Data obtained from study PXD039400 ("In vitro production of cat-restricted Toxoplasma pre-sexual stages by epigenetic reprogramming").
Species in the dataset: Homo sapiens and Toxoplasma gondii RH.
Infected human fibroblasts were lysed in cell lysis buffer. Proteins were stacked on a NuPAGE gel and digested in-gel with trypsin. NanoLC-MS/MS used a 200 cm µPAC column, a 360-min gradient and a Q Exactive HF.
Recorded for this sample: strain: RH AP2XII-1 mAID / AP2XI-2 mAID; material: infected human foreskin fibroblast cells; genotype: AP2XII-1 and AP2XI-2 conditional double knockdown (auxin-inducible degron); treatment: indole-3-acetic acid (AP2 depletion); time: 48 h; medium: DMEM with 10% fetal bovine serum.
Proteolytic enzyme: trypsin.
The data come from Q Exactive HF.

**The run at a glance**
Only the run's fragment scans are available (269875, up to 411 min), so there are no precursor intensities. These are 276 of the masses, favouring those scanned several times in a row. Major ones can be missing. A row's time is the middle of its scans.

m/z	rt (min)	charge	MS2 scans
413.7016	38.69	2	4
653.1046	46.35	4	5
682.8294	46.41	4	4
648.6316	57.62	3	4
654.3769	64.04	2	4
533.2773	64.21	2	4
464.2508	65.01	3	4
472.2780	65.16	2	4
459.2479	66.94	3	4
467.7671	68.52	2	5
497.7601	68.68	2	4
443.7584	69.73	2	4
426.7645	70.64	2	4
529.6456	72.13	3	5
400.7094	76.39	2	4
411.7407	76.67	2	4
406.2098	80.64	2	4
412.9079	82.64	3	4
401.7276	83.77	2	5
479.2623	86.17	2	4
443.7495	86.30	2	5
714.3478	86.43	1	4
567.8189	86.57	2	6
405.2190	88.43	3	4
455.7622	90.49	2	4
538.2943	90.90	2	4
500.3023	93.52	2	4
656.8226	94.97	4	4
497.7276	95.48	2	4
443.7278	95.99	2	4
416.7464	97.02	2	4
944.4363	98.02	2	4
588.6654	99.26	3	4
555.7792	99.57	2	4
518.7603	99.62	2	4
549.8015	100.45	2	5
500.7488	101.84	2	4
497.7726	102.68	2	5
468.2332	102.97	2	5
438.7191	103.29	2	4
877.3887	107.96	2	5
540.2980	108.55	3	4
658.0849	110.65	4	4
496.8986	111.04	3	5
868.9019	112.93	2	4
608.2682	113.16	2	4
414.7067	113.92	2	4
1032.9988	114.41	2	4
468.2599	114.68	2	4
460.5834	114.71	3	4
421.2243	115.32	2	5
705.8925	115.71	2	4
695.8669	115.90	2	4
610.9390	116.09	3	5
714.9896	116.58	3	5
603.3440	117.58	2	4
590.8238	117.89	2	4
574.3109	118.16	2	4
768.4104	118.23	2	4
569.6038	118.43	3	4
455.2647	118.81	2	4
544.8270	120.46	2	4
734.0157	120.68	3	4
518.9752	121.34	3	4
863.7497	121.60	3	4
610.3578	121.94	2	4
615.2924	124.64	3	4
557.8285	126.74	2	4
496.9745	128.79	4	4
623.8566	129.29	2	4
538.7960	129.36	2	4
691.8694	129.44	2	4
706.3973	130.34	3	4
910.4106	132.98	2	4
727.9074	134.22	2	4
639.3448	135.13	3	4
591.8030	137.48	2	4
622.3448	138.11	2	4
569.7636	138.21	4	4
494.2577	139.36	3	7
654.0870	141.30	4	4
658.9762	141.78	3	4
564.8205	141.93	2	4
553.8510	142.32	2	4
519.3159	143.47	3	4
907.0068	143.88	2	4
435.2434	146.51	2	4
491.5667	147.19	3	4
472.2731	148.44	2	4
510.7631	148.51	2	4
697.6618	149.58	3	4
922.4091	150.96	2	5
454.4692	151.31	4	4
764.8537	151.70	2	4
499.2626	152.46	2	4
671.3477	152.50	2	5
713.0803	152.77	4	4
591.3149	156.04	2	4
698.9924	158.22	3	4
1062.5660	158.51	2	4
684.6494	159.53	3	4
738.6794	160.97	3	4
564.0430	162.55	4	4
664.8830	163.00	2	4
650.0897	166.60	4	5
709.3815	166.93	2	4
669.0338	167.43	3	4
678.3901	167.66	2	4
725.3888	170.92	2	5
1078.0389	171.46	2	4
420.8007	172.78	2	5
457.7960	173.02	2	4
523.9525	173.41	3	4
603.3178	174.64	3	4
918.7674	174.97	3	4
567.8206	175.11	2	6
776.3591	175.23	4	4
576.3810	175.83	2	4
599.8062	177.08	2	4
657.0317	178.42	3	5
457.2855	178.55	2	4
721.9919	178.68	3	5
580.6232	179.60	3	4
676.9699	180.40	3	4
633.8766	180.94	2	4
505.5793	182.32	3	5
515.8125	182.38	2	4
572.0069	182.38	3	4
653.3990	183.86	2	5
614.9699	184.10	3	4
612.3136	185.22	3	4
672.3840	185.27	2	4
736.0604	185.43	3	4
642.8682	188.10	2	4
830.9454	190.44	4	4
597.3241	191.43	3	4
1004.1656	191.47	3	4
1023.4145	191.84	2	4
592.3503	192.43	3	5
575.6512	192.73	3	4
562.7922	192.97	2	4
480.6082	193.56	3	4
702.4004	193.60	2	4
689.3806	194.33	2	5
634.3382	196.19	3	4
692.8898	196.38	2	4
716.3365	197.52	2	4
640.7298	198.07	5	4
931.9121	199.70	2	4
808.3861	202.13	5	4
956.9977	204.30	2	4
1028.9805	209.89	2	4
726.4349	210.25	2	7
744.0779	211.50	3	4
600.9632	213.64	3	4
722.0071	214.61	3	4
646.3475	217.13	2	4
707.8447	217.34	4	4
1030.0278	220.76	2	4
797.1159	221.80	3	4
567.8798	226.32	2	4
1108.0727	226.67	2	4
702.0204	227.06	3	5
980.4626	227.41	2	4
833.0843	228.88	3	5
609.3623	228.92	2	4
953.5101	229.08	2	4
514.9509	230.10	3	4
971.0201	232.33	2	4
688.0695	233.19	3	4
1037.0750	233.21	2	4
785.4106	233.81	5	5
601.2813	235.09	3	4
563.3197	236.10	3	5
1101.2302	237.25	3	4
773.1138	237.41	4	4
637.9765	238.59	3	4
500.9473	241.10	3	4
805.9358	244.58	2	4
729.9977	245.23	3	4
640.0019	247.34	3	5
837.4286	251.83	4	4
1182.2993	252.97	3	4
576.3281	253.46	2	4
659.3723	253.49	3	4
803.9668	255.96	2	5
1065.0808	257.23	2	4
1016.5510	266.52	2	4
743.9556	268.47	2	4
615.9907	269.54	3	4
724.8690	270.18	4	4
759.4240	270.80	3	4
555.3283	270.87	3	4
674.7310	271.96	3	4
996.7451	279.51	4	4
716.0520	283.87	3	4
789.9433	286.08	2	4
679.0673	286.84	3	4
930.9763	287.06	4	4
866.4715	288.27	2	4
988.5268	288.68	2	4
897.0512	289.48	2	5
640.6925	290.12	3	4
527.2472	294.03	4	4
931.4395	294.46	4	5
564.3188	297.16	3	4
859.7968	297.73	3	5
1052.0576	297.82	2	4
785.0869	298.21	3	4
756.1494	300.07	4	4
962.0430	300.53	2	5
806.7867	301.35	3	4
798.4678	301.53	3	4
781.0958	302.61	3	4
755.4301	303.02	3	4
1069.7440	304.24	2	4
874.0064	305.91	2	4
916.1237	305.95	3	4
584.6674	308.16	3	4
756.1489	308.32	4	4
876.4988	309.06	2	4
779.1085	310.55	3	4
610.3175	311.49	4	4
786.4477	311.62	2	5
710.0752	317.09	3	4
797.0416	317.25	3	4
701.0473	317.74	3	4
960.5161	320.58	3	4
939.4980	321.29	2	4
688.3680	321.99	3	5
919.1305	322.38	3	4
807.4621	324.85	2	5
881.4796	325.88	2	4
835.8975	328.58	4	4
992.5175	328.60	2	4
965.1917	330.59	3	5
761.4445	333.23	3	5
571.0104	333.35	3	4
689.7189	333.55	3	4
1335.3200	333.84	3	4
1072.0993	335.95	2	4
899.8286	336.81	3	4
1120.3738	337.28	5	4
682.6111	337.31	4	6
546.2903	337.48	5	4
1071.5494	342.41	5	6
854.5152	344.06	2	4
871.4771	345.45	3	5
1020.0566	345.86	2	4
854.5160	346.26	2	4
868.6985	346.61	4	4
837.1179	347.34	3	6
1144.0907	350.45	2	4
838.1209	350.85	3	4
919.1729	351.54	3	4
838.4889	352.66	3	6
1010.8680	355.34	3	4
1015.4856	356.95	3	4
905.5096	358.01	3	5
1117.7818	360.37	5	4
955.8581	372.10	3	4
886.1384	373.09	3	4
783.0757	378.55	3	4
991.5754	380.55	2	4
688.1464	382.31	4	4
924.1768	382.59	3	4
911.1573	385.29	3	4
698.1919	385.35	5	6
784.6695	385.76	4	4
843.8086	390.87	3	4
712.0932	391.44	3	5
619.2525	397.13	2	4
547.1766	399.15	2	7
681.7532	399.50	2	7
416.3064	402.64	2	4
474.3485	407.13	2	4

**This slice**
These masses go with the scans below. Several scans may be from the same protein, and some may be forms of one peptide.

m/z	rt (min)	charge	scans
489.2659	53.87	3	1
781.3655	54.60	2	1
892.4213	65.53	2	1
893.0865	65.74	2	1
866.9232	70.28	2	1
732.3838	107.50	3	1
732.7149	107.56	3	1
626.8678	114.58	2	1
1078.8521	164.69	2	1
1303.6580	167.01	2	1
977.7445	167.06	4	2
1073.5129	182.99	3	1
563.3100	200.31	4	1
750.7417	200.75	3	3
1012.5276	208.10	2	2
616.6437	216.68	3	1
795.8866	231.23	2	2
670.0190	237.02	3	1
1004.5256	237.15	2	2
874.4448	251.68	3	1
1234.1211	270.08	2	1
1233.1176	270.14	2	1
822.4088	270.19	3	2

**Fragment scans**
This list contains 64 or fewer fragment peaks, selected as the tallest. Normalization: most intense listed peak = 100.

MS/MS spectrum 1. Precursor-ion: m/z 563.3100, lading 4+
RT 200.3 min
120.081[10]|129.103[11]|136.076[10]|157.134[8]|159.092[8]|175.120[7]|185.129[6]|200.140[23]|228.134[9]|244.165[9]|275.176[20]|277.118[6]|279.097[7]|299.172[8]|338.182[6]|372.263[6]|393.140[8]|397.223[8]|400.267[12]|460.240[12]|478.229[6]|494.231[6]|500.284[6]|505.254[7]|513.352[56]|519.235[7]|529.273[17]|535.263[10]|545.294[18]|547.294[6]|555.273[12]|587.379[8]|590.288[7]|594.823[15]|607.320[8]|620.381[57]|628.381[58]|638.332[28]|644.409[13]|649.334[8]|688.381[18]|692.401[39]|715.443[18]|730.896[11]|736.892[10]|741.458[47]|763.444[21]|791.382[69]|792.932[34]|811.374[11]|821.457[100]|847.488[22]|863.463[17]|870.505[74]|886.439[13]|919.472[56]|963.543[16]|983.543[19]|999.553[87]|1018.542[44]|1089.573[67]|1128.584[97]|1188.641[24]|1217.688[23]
Assignments:
- y7, 791.382
- y8, 919.472
- y8++, 460.240
- y9, 1018.542
- y10, 1089.573
- y10++, 545.294
- y11, 1188.641
- y11++, 594.823
- y14++, 792.932
- y1-H2O, 129.103
- b5-H2O, 535.263
- b6-NH3, 649.334
- int(ISH), 338.182
- int(PLW), 397.223
- immonium W, 159.092
Call: NTISHLPLWVAVKDEASLEK
Estimated confidence: high
Source protein: DnaK family domain containing protein (BN1205_012935, A0A125YRM9, Toxoplasma gondii)
Probably mixed in: NLALFEEELDIRPK/3 at m/z 562.97, with b2 228.134, y2 244.165, b3 299.172, y3 400.267, y4 513.352, y5 628.381, y6 741.458, y7 870.505, y9 1128.584

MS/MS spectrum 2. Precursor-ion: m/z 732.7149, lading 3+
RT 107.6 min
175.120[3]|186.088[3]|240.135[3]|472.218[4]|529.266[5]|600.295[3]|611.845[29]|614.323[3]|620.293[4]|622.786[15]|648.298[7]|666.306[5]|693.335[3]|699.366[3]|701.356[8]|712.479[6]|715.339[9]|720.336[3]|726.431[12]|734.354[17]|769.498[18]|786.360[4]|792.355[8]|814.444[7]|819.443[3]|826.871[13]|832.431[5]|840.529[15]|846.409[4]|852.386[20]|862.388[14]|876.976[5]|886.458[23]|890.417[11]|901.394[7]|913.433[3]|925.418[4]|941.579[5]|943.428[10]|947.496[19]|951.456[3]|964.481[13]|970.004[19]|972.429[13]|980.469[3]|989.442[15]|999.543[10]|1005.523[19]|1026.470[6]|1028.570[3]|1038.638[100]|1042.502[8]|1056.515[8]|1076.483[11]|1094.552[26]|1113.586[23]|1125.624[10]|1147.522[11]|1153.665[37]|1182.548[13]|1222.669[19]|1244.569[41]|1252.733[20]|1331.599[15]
Assignments:
- y1, 175.120
- y6, 712.479
- y7, 769.498
- y8, 840.529
- y9, 941.579
- y10, 1038.638
- y11, 1153.665
- y12, 1252.733
- y17++, 876.976
- y19++, 970.004
- y20++, 1005.523
- b2, 186.088
- b10, 943.428
- b10++, 472.218
- b11, 1042.502
- b10-H2O, 925.418
Call: NAAGEADGEKVDPTAGPLLLTR via the M+1 peak
Estimated confidence: very high
Source protein: DnaK family domain containing protein (BN1205_012935, A0A125YRM9, Toxoplasma gondii)

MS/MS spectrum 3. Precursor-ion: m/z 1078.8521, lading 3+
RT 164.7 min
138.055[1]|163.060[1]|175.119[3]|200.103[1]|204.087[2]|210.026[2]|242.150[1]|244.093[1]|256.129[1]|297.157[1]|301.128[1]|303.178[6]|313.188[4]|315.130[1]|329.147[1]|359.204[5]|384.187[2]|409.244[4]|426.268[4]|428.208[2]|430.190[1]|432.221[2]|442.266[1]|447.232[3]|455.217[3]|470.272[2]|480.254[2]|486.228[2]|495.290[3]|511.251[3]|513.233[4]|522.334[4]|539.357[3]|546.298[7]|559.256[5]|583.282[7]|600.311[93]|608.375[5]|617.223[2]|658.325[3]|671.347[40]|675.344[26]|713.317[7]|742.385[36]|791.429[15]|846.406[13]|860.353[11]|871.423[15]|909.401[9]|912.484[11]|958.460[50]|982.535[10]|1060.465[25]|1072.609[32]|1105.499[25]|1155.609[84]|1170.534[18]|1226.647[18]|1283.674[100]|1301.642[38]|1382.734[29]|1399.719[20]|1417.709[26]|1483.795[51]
Assignments:
- y1, 175.119
- y2, 303.178
- y3, 432.221
- y5, 600.311
- y6, 671.347
- y7, 742.385
- y8, 871.423
- y9, 958.460
- y10, 1105.499
- y17++, 909.401
- b2, 200.103
- b3, 313.188
- b4, 426.268
- b5, 539.357
- y4-NH3, 486.228
- y5-NH3, 583.282
- y11-CH4SO, 1170.534
- b4-NH3, 409.244
- b5-NH3, 522.334
- b6-H2O, 608.375
- b13-H2O, 1399.719
- int(PAS), 256.129
- int(QPA), 297.157
- int(QEA), 329.147
- int(QPAS), 384.187
- int(LSLQ), 442.266
- int(PASQE), 513.233
Call: QALLLSLQDYSGQPASQEAEM[+15.9949]SEAAPAEQR
Estimated confidence: high
Source protein: 26S proteasome non-ATPase regulatory subunit 4,putative (BN1205_064440, B9PM09, Toxoplasma gondii)

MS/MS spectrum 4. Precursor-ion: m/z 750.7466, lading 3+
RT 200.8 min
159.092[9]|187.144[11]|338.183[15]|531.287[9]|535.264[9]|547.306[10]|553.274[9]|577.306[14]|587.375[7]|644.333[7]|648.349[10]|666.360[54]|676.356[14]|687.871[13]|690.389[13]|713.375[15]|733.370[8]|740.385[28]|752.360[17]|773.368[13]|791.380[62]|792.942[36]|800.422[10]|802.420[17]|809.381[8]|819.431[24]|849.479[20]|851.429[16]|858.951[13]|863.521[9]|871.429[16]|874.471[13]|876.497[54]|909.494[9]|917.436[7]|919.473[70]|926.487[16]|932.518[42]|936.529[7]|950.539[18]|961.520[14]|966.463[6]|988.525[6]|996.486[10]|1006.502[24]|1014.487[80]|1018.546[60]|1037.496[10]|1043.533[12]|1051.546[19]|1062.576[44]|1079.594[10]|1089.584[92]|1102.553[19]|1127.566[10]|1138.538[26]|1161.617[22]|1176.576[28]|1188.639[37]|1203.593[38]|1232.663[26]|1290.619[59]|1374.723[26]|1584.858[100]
Same neutral mass as scan 1, in a different charge state and at about the same time. The peaks in common include that scan's y7, y8, y9, y10, y11 and y14++.
Assignments:
- y5, 547.306
- y6, 676.356
- y7, 791.380
- y8, 919.473
- y9, 1018.546
- y10, 1089.584
- y11, 1188.639
- y12, 1374.723
- y12++, 687.871
- y14, 1584.858
- y14++, 792.942
- y15++, 849.479
- y17++, 961.520
- b5, 553.274
- b6, 666.360
- b8, 876.497
- b9, 1062.576
- b11, 1232.663
- y7-H2O, 773.368
- y16-NH3++, 909.494
- b5-H2O, 535.264
- b6-H2O, 648.349
- int(ISH), 338.183
- immonium W, 159.092
Call: NTISHLPLWVAVKDEASLEK
Estimated confidence: very high
Source protein: DnaK family domain containing protein (BN1205_012935, A0A125YRM9, Toxoplasma gondii)

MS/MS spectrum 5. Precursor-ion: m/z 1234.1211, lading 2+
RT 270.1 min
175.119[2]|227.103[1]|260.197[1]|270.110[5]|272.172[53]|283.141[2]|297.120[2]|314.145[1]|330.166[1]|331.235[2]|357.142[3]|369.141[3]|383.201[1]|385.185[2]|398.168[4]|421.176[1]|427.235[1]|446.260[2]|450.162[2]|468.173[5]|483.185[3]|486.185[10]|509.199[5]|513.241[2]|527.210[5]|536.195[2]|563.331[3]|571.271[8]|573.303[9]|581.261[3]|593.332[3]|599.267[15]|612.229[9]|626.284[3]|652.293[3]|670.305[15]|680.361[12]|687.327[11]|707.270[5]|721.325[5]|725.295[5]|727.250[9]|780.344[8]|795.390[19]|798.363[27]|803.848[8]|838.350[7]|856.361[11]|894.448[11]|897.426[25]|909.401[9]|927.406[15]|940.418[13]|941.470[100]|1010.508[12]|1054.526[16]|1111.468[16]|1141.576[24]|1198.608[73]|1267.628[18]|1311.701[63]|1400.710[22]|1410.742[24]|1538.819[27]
Assignments:
- y1, 175.119
- y2, 272.172
- y5, 573.303
- y9, 941.470
- y11, 1141.576
- y12, 1198.608
- y13, 1311.701
- y15, 1538.819
- b5, 527.210
- b8, 856.361
- b9, 927.406
- b12, 1267.628
- b5-H2O, 509.199
- b8-H2O, 838.350
- b9-H2O, 909.401
- int(PGD), 270.110
- int(QPG), 283.141
- int(SEL), 330.166
- int(PGDS), 357.142
- int(QPGD), 398.168
- int(PGDSE), 486.185
- int(PGDSEL), 599.267
Call: EQPGDSELAQVLGSLPGVDVSDPR via the M+2 peak
Estimated confidence: high
Source protein: 26S proteasome non-ATPase regulatory subunit 4,putative (BN1205_064440, B9PM09, Toxoplasma gondii)

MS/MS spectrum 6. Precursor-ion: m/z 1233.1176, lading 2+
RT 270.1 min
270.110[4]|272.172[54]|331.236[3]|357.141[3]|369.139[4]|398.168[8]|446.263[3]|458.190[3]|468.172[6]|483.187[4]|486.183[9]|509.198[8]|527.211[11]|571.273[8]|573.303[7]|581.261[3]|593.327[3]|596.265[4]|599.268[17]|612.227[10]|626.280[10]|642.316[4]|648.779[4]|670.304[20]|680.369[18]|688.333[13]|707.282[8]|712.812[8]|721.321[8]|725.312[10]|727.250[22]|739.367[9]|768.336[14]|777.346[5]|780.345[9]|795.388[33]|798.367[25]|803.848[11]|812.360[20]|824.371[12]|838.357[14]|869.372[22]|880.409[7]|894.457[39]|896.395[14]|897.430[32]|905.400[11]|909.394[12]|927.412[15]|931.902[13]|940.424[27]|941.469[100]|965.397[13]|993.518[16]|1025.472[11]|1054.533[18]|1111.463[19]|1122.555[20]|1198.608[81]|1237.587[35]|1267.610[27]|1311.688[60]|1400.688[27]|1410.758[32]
Assignments:
- y2, 272.172
- y5, 573.303
- y6, 688.333
- y9, 941.469
- y10, 1054.533
- y12, 1198.608
- y13, 1311.688
- y14, 1410.758
- b5, 527.211
- b9, 927.412
- b12, 1267.610
- y6-H2O, 670.304
- b5-H2O, 509.198
- b8-H2O, 838.357
- b9-H2O, 909.394
- int(PGD), 270.110
- int(PGDS), 357.141
- int(QPGD), 398.168
- int(PGDSE), 486.183
- int(PGDSEL), 599.268
Call: EQPGDSELAQVLGSLPGVDVSDPR
Estimated confidence: high
Source protein: 26S proteasome non-ATPase regulatory subunit 4,putative (BN1205_064440, B9PM09, Toxoplasma gondii)

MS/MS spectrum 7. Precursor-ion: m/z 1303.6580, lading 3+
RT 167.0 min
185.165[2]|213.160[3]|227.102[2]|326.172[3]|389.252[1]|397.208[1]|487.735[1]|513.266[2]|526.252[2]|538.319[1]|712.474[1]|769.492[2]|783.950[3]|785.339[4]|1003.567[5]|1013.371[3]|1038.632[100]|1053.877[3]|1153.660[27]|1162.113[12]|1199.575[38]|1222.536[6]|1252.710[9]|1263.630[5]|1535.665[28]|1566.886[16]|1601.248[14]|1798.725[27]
Assignments:
- y3, 389.252
- y6, 712.474
- y7, 769.492
- y10, 1038.632
- y11, 1153.660
- y12, 1252.710
- y15, 1566.886
- y15++, 783.950
- y23++, 1162.113
- y36+++, 1199.575
- b2, 213.160
- b5, 538.319
- a2, 185.165
- int(PE), 227.102
- int(VPE), 326.172
- int(PEVA), 397.208
- int(PEVAE), 526.252
Call: LVVPEVAESGDATDSDKNAAGEADGEKVDPTAGPLLLTR via the M+1 peak
Estimated confidence: moderate
Other candidates: LVVPEVAESGDATDSDKN[+0.9840]AAGEADGEKVDPTAGPLLLTR, very low
The 1 Da shift has two readings: isotope or deamidation.
Source protein: DnaK family domain containing protein (BN1205_012935, A0A125YRM9, Toxoplasma gondii)

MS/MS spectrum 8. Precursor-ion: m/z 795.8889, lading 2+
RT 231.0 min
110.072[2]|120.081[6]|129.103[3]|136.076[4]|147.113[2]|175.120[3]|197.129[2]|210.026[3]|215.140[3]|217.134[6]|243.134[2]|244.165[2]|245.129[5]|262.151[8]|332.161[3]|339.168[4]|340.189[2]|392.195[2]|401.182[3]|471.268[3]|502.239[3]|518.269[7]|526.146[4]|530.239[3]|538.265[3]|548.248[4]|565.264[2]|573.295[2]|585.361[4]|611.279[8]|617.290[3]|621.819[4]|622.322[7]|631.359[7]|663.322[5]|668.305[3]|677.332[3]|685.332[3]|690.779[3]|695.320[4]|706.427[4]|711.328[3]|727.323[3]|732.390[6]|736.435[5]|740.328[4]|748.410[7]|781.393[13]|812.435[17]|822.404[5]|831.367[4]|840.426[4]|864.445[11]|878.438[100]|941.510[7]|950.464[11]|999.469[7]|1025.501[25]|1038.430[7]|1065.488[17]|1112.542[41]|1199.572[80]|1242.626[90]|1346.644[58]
Assignments:
- y1, 175.120
- y2, 262.151
- y5, 611.279
- y7, 781.393
- y8, 878.438
- y9, 1025.501
- y10, 1112.542
- y11, 1199.572
- y12, 1346.644
- b2, 245.129
- b3, 392.195
- b5-H2O, 548.248
- b6-H2O, 695.320
- a2, 217.134
- int(PFS), 332.161
- int(PAVSFD), 617.290
- immonium F, 120.081
Call: FPFSSFPAVSFDSR
Estimated confidence: very high
Source protein: DnaK family domain containing protein (BN1205_012935, A0A125YRM9, Toxoplasma gondii)

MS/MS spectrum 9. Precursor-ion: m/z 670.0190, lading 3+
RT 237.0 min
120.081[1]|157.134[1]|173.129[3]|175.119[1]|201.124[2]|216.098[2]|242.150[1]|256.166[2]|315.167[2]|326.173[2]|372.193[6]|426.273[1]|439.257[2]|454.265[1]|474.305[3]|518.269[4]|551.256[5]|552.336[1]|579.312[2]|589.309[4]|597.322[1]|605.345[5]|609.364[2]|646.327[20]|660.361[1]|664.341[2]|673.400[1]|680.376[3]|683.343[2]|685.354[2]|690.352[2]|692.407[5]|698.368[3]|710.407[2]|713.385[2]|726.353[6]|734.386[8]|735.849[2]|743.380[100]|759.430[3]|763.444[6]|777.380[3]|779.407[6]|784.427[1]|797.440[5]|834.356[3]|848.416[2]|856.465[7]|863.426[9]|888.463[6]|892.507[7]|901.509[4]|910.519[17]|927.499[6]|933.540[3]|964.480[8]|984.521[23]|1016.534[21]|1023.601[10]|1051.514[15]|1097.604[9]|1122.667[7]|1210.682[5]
Assignments:
- y1, 175.119
- y4, 474.305
- y5, 605.345
- y6, 734.386
- y7, 863.426
- y8, 964.480
- y9, 1051.514
- b3, 256.166
- b5, 426.273
- y13-H2O++, 726.353
- a2, 157.134
- parent-NH3+++, 664.341
- immonium F, 120.081
Call: ALAVALPSSFSTEEMSLVR
Estimated confidence: very high
Source protein: DnaK family domain containing protein (BN1205_012935, A0A125YRM9, Toxoplasma gondii)

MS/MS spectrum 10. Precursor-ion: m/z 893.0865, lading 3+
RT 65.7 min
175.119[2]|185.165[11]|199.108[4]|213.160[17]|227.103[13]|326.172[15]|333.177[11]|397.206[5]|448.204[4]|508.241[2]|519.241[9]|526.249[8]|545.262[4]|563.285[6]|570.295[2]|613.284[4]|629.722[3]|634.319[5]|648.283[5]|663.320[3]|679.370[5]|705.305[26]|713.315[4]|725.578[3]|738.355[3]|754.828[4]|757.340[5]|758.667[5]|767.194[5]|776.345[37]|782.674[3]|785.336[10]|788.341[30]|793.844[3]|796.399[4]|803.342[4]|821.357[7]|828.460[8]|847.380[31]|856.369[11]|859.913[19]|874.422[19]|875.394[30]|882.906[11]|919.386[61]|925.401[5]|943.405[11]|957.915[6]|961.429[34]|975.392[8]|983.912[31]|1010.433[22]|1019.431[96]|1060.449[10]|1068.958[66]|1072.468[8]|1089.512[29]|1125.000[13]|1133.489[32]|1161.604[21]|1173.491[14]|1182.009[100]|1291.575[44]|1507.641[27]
Assignments:
- y3, 333.177
- y4, 448.204
- y5, 519.241
- y6, 648.283
- y7, 705.305
- y8, 776.345
- y9, 847.380
- y10, 961.429
- y11, 1089.512
- y11++, 545.262
- y13, 1291.575
- y15, 1507.641
- y19++, 919.386
- y20++, 983.912
- y21++, 1019.431
- y22++, 1068.958
- y23++, 1133.489
- y24++, 1182.009
- y24+++, 788.341
- b2, 213.160
- y10-H2O, 943.405
- y20-NH3++, 975.392
- y21-H2O++, 1010.433
- y22-NH3++, 1060.449
- y24-NH3++, 1173.491
- a2, 185.165
- int(PE-CO), 199.108
- int(PE), 227.103
- int(VPE), 326.172
- int(PEVA), 397.206
- int(PEVAE), 526.249
- int(PEVAES), 613.284
Call: LVVPEVAESGDATDSDKNAAGEADGEK via the M+3 peak
Estimated confidence: very high
Source protein: DnaK family domain containing protein (BN1205_012935, A0A125YRM9, Toxoplasma gondii)

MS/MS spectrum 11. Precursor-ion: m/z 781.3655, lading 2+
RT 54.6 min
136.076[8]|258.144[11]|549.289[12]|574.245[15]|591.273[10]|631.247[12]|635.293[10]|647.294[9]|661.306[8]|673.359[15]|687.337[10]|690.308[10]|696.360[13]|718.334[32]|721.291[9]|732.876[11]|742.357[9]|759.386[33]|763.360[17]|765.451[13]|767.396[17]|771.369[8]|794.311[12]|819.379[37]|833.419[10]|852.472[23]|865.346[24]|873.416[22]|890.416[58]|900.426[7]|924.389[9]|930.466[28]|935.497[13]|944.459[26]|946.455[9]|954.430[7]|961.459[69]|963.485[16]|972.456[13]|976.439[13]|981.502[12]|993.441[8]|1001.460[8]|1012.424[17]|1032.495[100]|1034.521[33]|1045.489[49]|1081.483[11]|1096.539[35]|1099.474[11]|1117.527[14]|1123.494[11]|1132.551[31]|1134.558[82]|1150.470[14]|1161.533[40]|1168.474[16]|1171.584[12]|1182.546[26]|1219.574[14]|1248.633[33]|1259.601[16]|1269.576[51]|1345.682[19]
Assignments:
- y6, 661.306
- y7, 718.334
- y8, 819.379
- y9, 890.416
- y10, 961.459
- y11, 1032.495
- y12, 1161.533
- b11, 972.456
Call: DATLEAAATGASAC[+57.0215]PR
Estimated confidence: high
Source protein: DnaK family domain containing protein (BN1205_012935, A0A125YRM9, Toxoplasma gondii)
Probably mixed in: YQSHDYAFSSVEK/2 at m/z 780.85, with y5 549.289, b5 631.247, y6 696.360, y7 767.396, b6 794.311, b7 865.346, b8 1012.424, y9 1045.489, y10 1182.546, y11 1269.576

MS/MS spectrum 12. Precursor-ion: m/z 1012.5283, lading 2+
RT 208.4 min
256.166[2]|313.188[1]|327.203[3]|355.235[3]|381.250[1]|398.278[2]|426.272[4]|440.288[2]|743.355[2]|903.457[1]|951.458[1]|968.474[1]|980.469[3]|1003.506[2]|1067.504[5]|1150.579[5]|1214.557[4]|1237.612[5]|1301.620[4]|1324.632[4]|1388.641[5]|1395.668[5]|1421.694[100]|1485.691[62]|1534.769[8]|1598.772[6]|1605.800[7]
Compared with scan 9, this peptide measures about 16.01 Da heavier. Shared peaks include that scan's b3 and b5. Moved by the same mass: that scan's y8 to 980.469, y9 to 1067.504.
Assignments:
- y8, 980.469
- y9, 1067.504
- y11, 1301.620
- y12, 1388.641
- y13, 1485.691
- y13++, 743.355
- y14, 1598.772
- b3, 256.166
- b4, 355.235
- b5, 426.272
- y9-CH4SO, 1003.506
- y10-CH4SO, 1150.579
- y11-CH4SO, 1237.612
- y12-CH4SO, 1324.632
- y13-CH4SO, 1421.694
- y14-CH4SO, 1534.769
- a5, 398.278
- int(VALP), 381.250
Call: ALAVALPSSFSTEEM[+15.9949]SLVR
Estimated confidence: very high
Source protein: DnaK family domain containing protein (BN1205_012935, A0A125YRM9, Toxoplasma gondii)

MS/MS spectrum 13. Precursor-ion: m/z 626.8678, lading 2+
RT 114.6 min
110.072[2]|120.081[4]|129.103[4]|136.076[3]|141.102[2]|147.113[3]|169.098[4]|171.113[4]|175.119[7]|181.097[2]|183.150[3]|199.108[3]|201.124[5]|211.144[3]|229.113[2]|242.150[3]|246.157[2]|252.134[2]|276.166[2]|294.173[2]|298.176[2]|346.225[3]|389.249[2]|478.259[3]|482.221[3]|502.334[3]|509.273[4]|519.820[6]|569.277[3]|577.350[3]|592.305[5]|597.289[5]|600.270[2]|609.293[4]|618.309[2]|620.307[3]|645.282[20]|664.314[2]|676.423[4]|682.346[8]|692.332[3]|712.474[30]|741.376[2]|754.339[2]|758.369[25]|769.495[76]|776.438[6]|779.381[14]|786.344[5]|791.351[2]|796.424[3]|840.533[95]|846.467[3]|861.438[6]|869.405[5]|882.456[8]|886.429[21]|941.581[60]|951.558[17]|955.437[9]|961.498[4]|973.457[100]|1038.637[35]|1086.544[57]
Assignments:
- y1, 175.119
- y2, 276.166
- y3, 389.249
- y4, 502.334
- y6, 712.474
- y7, 769.495
- y8, 840.533
- y9, 941.581
- y10, 1038.637
- y10++, 519.820
- b7-H2O, 620.307
- b9-H2O, 846.467
- int(PT-CO), 171.113
- int(PT-H2O), 181.097
- int(PL-CO), 183.150
- int(PT), 199.108
- int(PL), 211.144
Call: VDPTAGPLLLTR
Estimated confidence: very high
Source protein: DnaK family domain containing protein (BN1205_012935, A0A125YRM9, Toxoplasma gondii)

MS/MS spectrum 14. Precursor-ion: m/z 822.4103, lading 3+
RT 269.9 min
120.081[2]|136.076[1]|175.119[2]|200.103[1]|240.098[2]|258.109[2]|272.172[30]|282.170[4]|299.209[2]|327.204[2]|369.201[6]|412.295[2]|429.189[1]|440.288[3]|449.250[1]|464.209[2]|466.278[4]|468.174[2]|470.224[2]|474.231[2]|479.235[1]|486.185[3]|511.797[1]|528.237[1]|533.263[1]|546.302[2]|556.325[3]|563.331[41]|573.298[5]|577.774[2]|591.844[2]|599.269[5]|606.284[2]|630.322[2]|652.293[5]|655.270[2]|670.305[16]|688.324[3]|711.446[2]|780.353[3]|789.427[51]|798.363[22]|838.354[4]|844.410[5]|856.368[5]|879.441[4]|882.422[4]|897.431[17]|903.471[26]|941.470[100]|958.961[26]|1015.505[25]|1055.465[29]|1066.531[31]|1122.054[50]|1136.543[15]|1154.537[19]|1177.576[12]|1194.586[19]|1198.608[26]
Same neutral mass as scan 6, in a different charge state and at about the same time. Recurring here: that scan's y2, y5, y6, y9 and y12.
Assignments:
- y1, 175.119
- y2, 272.172
- y4, 474.231
- y5, 573.298
- y6, 688.324
- y8, 844.410
- y9, 941.470
- y12, 1198.608
- b2, 258.109
- b8, 856.368
- b10, 1055.465
- b11, 1154.537
- b2-H2O, 240.098
- b8-H2O, 838.354
- int(PGDSE), 486.185
- int(PGDSEL), 599.269
Call: EQPGDSELAQVLGSLPGVDVSDPR
Estimated confidence: very high
Source protein: 26S proteasome non-ATPase regulatory subunit 4,putative (BN1205_064440, B9PM09, Toxoplasma gondii)

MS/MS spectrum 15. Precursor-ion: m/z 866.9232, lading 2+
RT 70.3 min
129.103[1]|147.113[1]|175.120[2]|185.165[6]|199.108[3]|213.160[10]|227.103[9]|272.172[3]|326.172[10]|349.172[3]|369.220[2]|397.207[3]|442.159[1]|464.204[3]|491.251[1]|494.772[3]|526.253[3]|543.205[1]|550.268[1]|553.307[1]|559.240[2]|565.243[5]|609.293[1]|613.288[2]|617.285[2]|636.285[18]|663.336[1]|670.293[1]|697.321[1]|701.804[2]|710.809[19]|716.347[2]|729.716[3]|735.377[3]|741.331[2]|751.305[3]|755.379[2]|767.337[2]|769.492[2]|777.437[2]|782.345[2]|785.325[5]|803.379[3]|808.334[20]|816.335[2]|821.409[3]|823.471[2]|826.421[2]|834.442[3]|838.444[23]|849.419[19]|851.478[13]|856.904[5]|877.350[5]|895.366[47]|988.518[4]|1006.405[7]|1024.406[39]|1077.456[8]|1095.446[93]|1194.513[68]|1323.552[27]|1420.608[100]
Assignments:
- y1, 147.113
- y3, 349.172
- y4, 464.204
- y5, 565.243
- y6, 636.285
- y7, 751.305
- y8, 808.334
- y9, 895.366
- y10, 1024.406
- y11, 1095.446
- y12, 1194.513
- y13, 1323.552
- y14, 1420.608
- y14++, 710.809
- b2, 213.160
- y1-H2O, 129.103
- y9-H2O, 877.350
- y10-H2O, 1006.405
- y14-H2O++, 701.804
- a2, 185.165
- int(PE-CO), 199.108
- int(PE), 227.103
- int(VPE), 326.172
- int(PEVA), 397.207
- int(PEVAE), 526.253
- int(PEVAES), 613.288
Call: LVVPEVAESGDATDSDK via the M+1 peak
Estimated confidence: very high
Source protein: DnaK family domain containing protein (BN1205_012935, A0A125YRM9, Toxoplasma gondii)

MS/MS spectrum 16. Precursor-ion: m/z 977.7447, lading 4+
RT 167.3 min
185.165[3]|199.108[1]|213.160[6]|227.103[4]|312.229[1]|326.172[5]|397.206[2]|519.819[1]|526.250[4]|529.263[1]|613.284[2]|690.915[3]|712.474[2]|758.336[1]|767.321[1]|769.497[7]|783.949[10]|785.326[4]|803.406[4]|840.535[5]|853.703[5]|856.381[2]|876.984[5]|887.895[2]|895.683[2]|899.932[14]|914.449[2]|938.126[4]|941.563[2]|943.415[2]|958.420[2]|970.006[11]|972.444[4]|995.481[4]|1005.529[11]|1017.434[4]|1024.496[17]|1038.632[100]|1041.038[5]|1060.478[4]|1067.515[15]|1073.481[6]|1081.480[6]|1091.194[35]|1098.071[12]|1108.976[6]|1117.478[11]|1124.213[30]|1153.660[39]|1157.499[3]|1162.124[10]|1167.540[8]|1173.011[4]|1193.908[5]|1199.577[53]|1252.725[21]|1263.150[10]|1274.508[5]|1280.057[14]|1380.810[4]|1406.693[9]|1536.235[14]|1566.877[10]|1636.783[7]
Compared with scan 13, the neutral mass is about 2655.23 Da heavier. The peaks in common include that scan's y6, y7, y8, y10 and y10++.
Assignments:
- y6, 712.474
- y7, 769.497
- y8, 840.535
- y10, 1038.632
- y10++, 519.819
- y11, 1153.660
- y12, 1252.725
- y13, 1380.810
- y13++, 690.915
- y15, 1566.877
- y15++, 783.949
- y17++, 876.984
- y19++, 970.006
- y20++, 1005.529
- y21++, 1041.038
- y22++, 1098.071
- y23++, 1162.124
- y25++, 1263.150
- y28++, 1406.693
- y28+++, 938.126
- y30+++, 995.481
- y31++, 1536.235
- y31+++, 1024.496
- y32+++, 1067.515
- y33+++, 1091.194
- y34+++, 1124.213
- y36+++, 1199.577
- y36++++, 899.932
- b2, 213.160
- b3, 312.229
- b18++, 914.449
- a2, 185.165
- int(PT), 199.108
- int(PE), 227.103
- int(VPE), 326.172
- int(PEVA), 397.206
- int(PEVAE), 526.250
- int(PEVAES), 613.284
Call: LVVPEVAESGDATDSDKNAAGEADGEKVDPTAGPLLLTR
Estimated confidence: very high
Source protein: DnaK family domain containing protein (BN1205_012935, A0A125YRM9, Toxoplasma gondii)

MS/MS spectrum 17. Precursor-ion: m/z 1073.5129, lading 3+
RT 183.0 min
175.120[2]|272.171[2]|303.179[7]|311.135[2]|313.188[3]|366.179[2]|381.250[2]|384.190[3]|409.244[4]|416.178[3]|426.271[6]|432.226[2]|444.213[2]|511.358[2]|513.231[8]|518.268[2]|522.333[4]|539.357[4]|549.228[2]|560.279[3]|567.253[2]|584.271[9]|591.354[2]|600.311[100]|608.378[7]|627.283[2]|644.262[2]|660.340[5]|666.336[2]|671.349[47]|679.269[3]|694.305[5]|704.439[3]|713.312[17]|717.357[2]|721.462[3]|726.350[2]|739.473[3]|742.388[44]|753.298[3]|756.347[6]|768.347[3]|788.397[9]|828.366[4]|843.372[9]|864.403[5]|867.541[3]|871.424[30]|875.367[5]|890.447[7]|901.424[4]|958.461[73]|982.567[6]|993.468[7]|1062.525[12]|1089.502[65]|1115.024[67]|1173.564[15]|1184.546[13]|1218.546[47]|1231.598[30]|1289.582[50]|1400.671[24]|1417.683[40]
Against scan 3, this peptide measures about 16.02 Da lighter. The peaks in common include that scan's y1, y2, y3, y5, y6, y7, y8 and y9. Shifted by that mass: that scan's y10 to 1089.502.
Assignments:
- y1, 175.120
- y2, 303.179
- y3, 432.226
- y5, 600.311
- y6, 671.349
- y7, 742.388
- y8, 871.424
- y9, 958.461
- y10, 1089.502
- y11, 1218.546
- y12, 1289.582
- b3, 313.188
- b4, 426.271
- b5, 539.357
- b7, 739.473
- b9, 982.567
- b4-NH3, 409.244
- b5-NH3, 522.333
- b6-H2O, 608.378
- b7-H2O, 721.462
- a5, 511.358
- int(QPAS), 384.190
- int(ASQE), 416.178
- int(SLQD), 444.213
- int(PASQE), 513.231
- int(PASQEA), 584.271
Call: QALLLSLQDYSGQPASQEAEMSEAAPAEQR
Estimated confidence: very high
Source protein: 26S proteasome non-ATPase regulatory subunit 4,putative (BN1205_064440, B9PM09, Toxoplasma gondii)

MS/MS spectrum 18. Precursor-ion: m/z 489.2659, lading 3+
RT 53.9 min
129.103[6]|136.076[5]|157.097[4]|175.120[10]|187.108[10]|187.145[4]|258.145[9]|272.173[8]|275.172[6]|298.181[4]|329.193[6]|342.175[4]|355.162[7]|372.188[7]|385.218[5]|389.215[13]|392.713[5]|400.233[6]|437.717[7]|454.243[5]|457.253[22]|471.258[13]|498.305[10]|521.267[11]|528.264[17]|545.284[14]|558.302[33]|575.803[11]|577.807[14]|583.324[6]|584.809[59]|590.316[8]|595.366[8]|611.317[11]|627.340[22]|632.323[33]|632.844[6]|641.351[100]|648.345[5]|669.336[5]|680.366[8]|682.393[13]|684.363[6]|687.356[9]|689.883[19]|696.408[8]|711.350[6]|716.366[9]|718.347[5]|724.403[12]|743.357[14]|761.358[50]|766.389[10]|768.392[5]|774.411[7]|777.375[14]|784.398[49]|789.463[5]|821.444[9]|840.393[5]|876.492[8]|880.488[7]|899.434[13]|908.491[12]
Assignments:
- y1, 175.120
- y2, 272.173
- y3, 329.193
- y4, 400.233
- y5, 457.253
- y6, 558.302
- y8, 784.398
- y9, 899.434
- y10++, 528.264
- y11++, 584.809
- y12++, 641.351
- y13++, 689.883
- b3, 298.181
- b6, 682.393
- b8, 908.491
- y7-H2O, 669.336
- y8-H2O, 766.389
- y11-H2O++, 575.803
- y12-NH3++, 632.844
- a2, 157.097
- a8, 880.488
- int(LRD), 385.218
- int(LLRD), 498.305
Call: SPLLRDPETGAGPR
Estimated confidence: very high
Source protein: 26S proteasome non-ATPase regulatory subunit 4,putative (BN1205_064440, B9PM09, Toxoplasma gondii)

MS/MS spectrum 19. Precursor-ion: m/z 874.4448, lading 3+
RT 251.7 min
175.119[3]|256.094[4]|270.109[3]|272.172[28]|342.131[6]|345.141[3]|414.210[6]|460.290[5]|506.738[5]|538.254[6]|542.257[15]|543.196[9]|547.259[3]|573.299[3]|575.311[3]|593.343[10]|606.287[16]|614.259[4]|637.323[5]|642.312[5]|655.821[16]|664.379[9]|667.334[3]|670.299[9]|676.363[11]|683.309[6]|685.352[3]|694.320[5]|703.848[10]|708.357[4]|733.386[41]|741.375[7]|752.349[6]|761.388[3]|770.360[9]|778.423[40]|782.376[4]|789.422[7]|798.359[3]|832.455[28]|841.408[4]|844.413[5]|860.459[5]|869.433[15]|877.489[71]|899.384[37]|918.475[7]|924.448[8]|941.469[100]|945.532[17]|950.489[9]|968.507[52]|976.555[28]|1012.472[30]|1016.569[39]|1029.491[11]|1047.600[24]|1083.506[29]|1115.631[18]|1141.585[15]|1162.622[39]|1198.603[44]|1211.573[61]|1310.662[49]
Compared with scan 6, the neutral mass is about 156.09 Da heavier. Shared peaks include scan 6's y2, y5, y9 and y12. Moved by the same mass: that scan's b5 to 683.309 (b6 here), b9 to 1083.506 (b10 here), y6 to 844.413 (y8 here).
Assignments:
- y1, 175.119
- y2, 272.172
- y5, 573.299
- y8, 844.413
- y9, 941.469
- y11, 1141.585
- y12, 1198.603
- b3, 414.210
- b6, 683.309
- b8, 899.384
- b9, 1012.472
- b9++, 506.738
- b10, 1083.506
- b10++, 542.257
- b11, 1211.573
- b11++, 606.287
- b12++, 655.821
- y9-NH3, 924.448
- b13-NH3++, 703.848
- int(PGD), 270.109
Call: REQPGDSELAQVLGSLPGVDVSDPR
Estimated confidence: very high
Source protein: 26S proteasome non-ATPase regulatory subunit 4,putative (BN1205_064440, B9PM09, Toxoplasma gondii)

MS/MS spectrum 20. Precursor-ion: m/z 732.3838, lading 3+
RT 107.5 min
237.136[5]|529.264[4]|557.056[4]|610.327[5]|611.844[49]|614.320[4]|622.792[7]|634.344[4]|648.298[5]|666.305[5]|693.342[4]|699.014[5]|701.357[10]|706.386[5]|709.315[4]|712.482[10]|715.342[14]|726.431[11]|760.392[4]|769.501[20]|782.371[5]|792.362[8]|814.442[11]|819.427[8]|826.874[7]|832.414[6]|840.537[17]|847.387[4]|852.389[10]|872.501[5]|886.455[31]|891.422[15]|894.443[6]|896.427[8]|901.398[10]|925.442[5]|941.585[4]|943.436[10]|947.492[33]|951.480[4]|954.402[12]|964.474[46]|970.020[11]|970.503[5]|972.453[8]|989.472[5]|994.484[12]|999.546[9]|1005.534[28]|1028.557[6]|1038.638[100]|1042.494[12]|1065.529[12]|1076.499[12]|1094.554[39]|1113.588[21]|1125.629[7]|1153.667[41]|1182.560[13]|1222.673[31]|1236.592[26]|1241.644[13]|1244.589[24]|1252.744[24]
Against scan 13, this peptide measures about 942.41 Da heavier. Shared peaks include scan 13's y6, y7, y8, y9 and y10.
Assignments:
- y6, 712.482
- y7, 769.501
- y8, 840.537
- y9, 941.585
- y10, 1038.638
- y11, 1153.667
- y12, 1252.744
- y19++, 970.020
- y20++, 1005.534
- b11, 1042.494
- b20-H2O++, 951.480
Call: NAAGEADGEKVDPTAGPLLLTR
Estimated confidence: high
Source protein: DnaK family domain containing protein (BN1205_012935, A0A125YRM9, Toxoplasma gondii)

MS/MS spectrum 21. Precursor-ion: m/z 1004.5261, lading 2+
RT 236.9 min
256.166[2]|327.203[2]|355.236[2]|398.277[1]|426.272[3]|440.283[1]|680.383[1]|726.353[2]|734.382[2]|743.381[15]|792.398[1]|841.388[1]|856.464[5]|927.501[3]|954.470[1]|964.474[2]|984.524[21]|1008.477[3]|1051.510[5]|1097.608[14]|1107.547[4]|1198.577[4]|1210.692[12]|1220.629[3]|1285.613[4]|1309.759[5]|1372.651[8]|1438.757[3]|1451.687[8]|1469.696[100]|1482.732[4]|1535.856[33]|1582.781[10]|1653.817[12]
The same neutral mass as scan 9, in a different charge state and at about the same time. Recurring here: that scan's b3, b5, y6, y8 and y9.
Assignments:
- y6, 734.382
- y8, 964.474
- y9, 1051.510
- y10, 1198.577
- y11, 1285.613
- y12, 1372.651
- y13, 1469.696
- y14, 1582.781
- y15, 1653.817
- b3, 256.166
- b4, 355.236
- b5, 426.272
- y13-H2O, 1451.687
- y13-H2O++, 726.353
- a5, 398.277
Call: ALAVALPSSFSTEEMSLVR
Estimated confidence: very high
Source protein: DnaK family domain containing protein (BN1205_012935, A0A125YRM9, Toxoplasma gondii)

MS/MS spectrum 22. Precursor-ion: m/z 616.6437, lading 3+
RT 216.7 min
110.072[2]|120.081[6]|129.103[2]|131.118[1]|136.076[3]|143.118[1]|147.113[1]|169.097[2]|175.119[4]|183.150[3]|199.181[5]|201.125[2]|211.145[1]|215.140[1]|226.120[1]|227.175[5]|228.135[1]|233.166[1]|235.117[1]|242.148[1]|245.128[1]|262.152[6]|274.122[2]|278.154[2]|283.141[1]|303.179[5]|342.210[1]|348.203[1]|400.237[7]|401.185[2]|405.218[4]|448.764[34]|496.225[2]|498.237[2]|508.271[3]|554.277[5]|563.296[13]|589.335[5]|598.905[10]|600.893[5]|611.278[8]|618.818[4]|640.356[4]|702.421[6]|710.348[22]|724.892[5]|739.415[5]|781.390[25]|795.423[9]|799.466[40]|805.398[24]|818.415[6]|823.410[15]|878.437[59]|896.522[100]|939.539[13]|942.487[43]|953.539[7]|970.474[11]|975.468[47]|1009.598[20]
Against scan 8, the neutral mass is about 257.15 Da heavier. The peaks in common include scan 8's y1, y2, y5, y7 and y8.
Assignments:
- y1, 175.119
- y2, 262.152
- y5, 611.278
- y6, 710.348
- y7, 781.390
- y8, 878.437
- b7, 823.410
- b8, 970.474
- y2-NH3, 245.128
- b7-H2O, 805.398
- a8, 942.487
- immonium F, 120.081
Call: TRFPFSSFPAVSFDSR
Estimated confidence: very high
Source protein: DnaK family domain containing protein (BN1205_012935, A0A125YRM9, Toxoplasma gondii)

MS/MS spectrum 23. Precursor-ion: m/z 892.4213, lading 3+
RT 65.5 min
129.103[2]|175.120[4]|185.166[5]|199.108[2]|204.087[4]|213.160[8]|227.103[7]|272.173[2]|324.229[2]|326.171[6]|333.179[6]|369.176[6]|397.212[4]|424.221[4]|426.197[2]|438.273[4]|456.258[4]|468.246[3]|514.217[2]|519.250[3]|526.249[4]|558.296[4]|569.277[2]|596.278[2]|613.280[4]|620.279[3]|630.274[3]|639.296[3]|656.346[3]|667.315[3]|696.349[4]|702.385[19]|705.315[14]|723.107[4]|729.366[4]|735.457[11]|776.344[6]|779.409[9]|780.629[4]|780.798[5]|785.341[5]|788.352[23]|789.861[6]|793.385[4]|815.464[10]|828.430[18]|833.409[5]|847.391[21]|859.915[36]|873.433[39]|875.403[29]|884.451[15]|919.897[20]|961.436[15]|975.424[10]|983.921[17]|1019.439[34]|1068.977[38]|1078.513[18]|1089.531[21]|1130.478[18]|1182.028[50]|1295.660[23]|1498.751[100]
Assignments:
- y3, 333.179
- y5, 519.250
- y7, 705.315
- y8, 776.344
- y9, 847.391
- y10, 961.436
- y11, 1089.531
- y16++, 789.861
- y20++, 983.921
- y21++, 1019.439
- y22++, 1068.977
- y24++, 1182.028
- y24+++, 788.352
- b2, 213.160
- b22++, 1078.513
- y1-H2O, 129.103
- y6-H2O, 630.274
- a2, 185.166
- int(PEVA), 397.212
Call: LVVPEVAESGDATDSDKNAAGEADGEK via the M+1 peak
Estimated confidence: very high
Source protein: DnaK family domain containing protein (BN1205_012935, A0A125YRM9, Toxoplasma gondii)

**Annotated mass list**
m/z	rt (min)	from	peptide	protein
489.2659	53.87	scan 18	SPLLRDPETGAGPR	26S proteasome non-ATPase regulatory subunit 4,putative (B9PM09)
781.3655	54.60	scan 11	DATLEAAATGASAC[+57.0215]PR	DnaK family domain containing protein (A0A125YRM9)
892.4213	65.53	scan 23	LVVPEVAESGDATDSDKNAAGEADGEK via the M+1 peak	DnaK family domain containing protein (A0A125YRM9)
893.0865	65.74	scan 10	LVVPEVAESGDATDSDKNAAGEADGEK via the M+3 peak	DnaK family domain containing protein (A0A125YRM9)
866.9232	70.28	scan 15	LVVPEVAESGDATDSDK via the M+1 peak	DnaK family domain containing protein (A0A125YRM9)
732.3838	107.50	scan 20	NAAGEADGEKVDPTAGPLLLTR	DnaK family domain containing protein (A0A125YRM9)
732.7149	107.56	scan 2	NAAGEADGEKVDPTAGPLLLTR via the M+1 peak	DnaK family domain containing protein (A0A125YRM9)
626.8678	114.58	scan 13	VDPTAGPLLLTR	DnaK family domain containing protein (A0A125YRM9)
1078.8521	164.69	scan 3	QALLLSLQDYSGQPASQEAEM[+15.9949]SEAAPAEQR	26S proteasome non-ATPase regulatory subunit 4,putative (B9PM09)
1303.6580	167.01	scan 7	LVVPEVAESGDATDSDKNAAGEADGEKVDPTAGPLLLTR via the M+1 peak (uncertain)	DnaK family domain containing protein (A0A125YRM9)
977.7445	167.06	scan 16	LVVPEVAESGDATDSDKNAAGEADGEKVDPTAGPLLLTR	DnaK family domain containing protein (A0A125YRM9)
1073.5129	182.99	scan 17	QALLLSLQDYSGQPASQEAEMSEAAPAEQR	26S proteasome non-ATPase regulatory subunit 4,putative (B9PM09)
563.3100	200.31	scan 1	NTISHLPLWVAVKDEASLEK	DnaK family domain containing protein (A0A125YRM9)
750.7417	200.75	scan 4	NTISHLPLWVAVKDEASLEK	DnaK family domain containing protein (A0A125YRM9)
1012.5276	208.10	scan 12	ALAVALPSSFSTEEM[+15.9949]SLVR	DnaK family domain containing protein (A0A125YRM9)
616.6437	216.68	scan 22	TRFPFSSFPAVSFDSR	DnaK family domain containing protein (A0A125YRM9)
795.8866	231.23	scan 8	FPFSSFPAVSFDSR	DnaK family domain containing protein (A0A125YRM9)
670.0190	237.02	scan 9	ALAVALPSSFSTEEMSLVR	DnaK family domain containing protein (A0A125YRM9)
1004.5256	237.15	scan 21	ALAVALPSSFSTEEMSLVR	DnaK family domain containing protein (A0A125YRM9)
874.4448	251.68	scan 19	REQPGDSELAQVLGSLPGVDVSDPR	26S proteasome non-ATPase regulatory subunit 4,putative (B9PM09)
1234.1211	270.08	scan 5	EQPGDSELAQVLGSLPGVDVSDPR via the M+2 peak	26S proteasome non-ATPase regulatory subunit 4,putative (B9PM09)
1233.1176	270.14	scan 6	EQPGDSELAQVLGSLPGVDVSDPR	26S proteasome non-ATPase regulatory subunit 4,putative (B9PM09)
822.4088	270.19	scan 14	EQPGDSELAQVLGSLPGVDVSDPR	26S proteasome non-ATPase regulatory subunit 4,putative (B9PM09)

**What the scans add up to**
- Scans 1, 2, 4, 7, 8, 9, 10, 11, 12, 13, 15, 16, 20, 21, 22 and 23: 10 peptides of DnaK family domain containing protein (BN1205_012935, A0A125YRM9, Toxoplasma gondii). These scans cover residues 19-34, 121-140, 143-158, 204-222 and 233-271 of its 827 residues.
- Scans 3, 5, 6, 14, 17, 18 and 19: 4 peptides of 26S proteasome non-ATPase regulatory subunit 4,putative (BN1205_064440, B9PM09, Toxoplasma gondii). These scans cover residues 187-200, 293-322 and 338-362 of its 388 residues.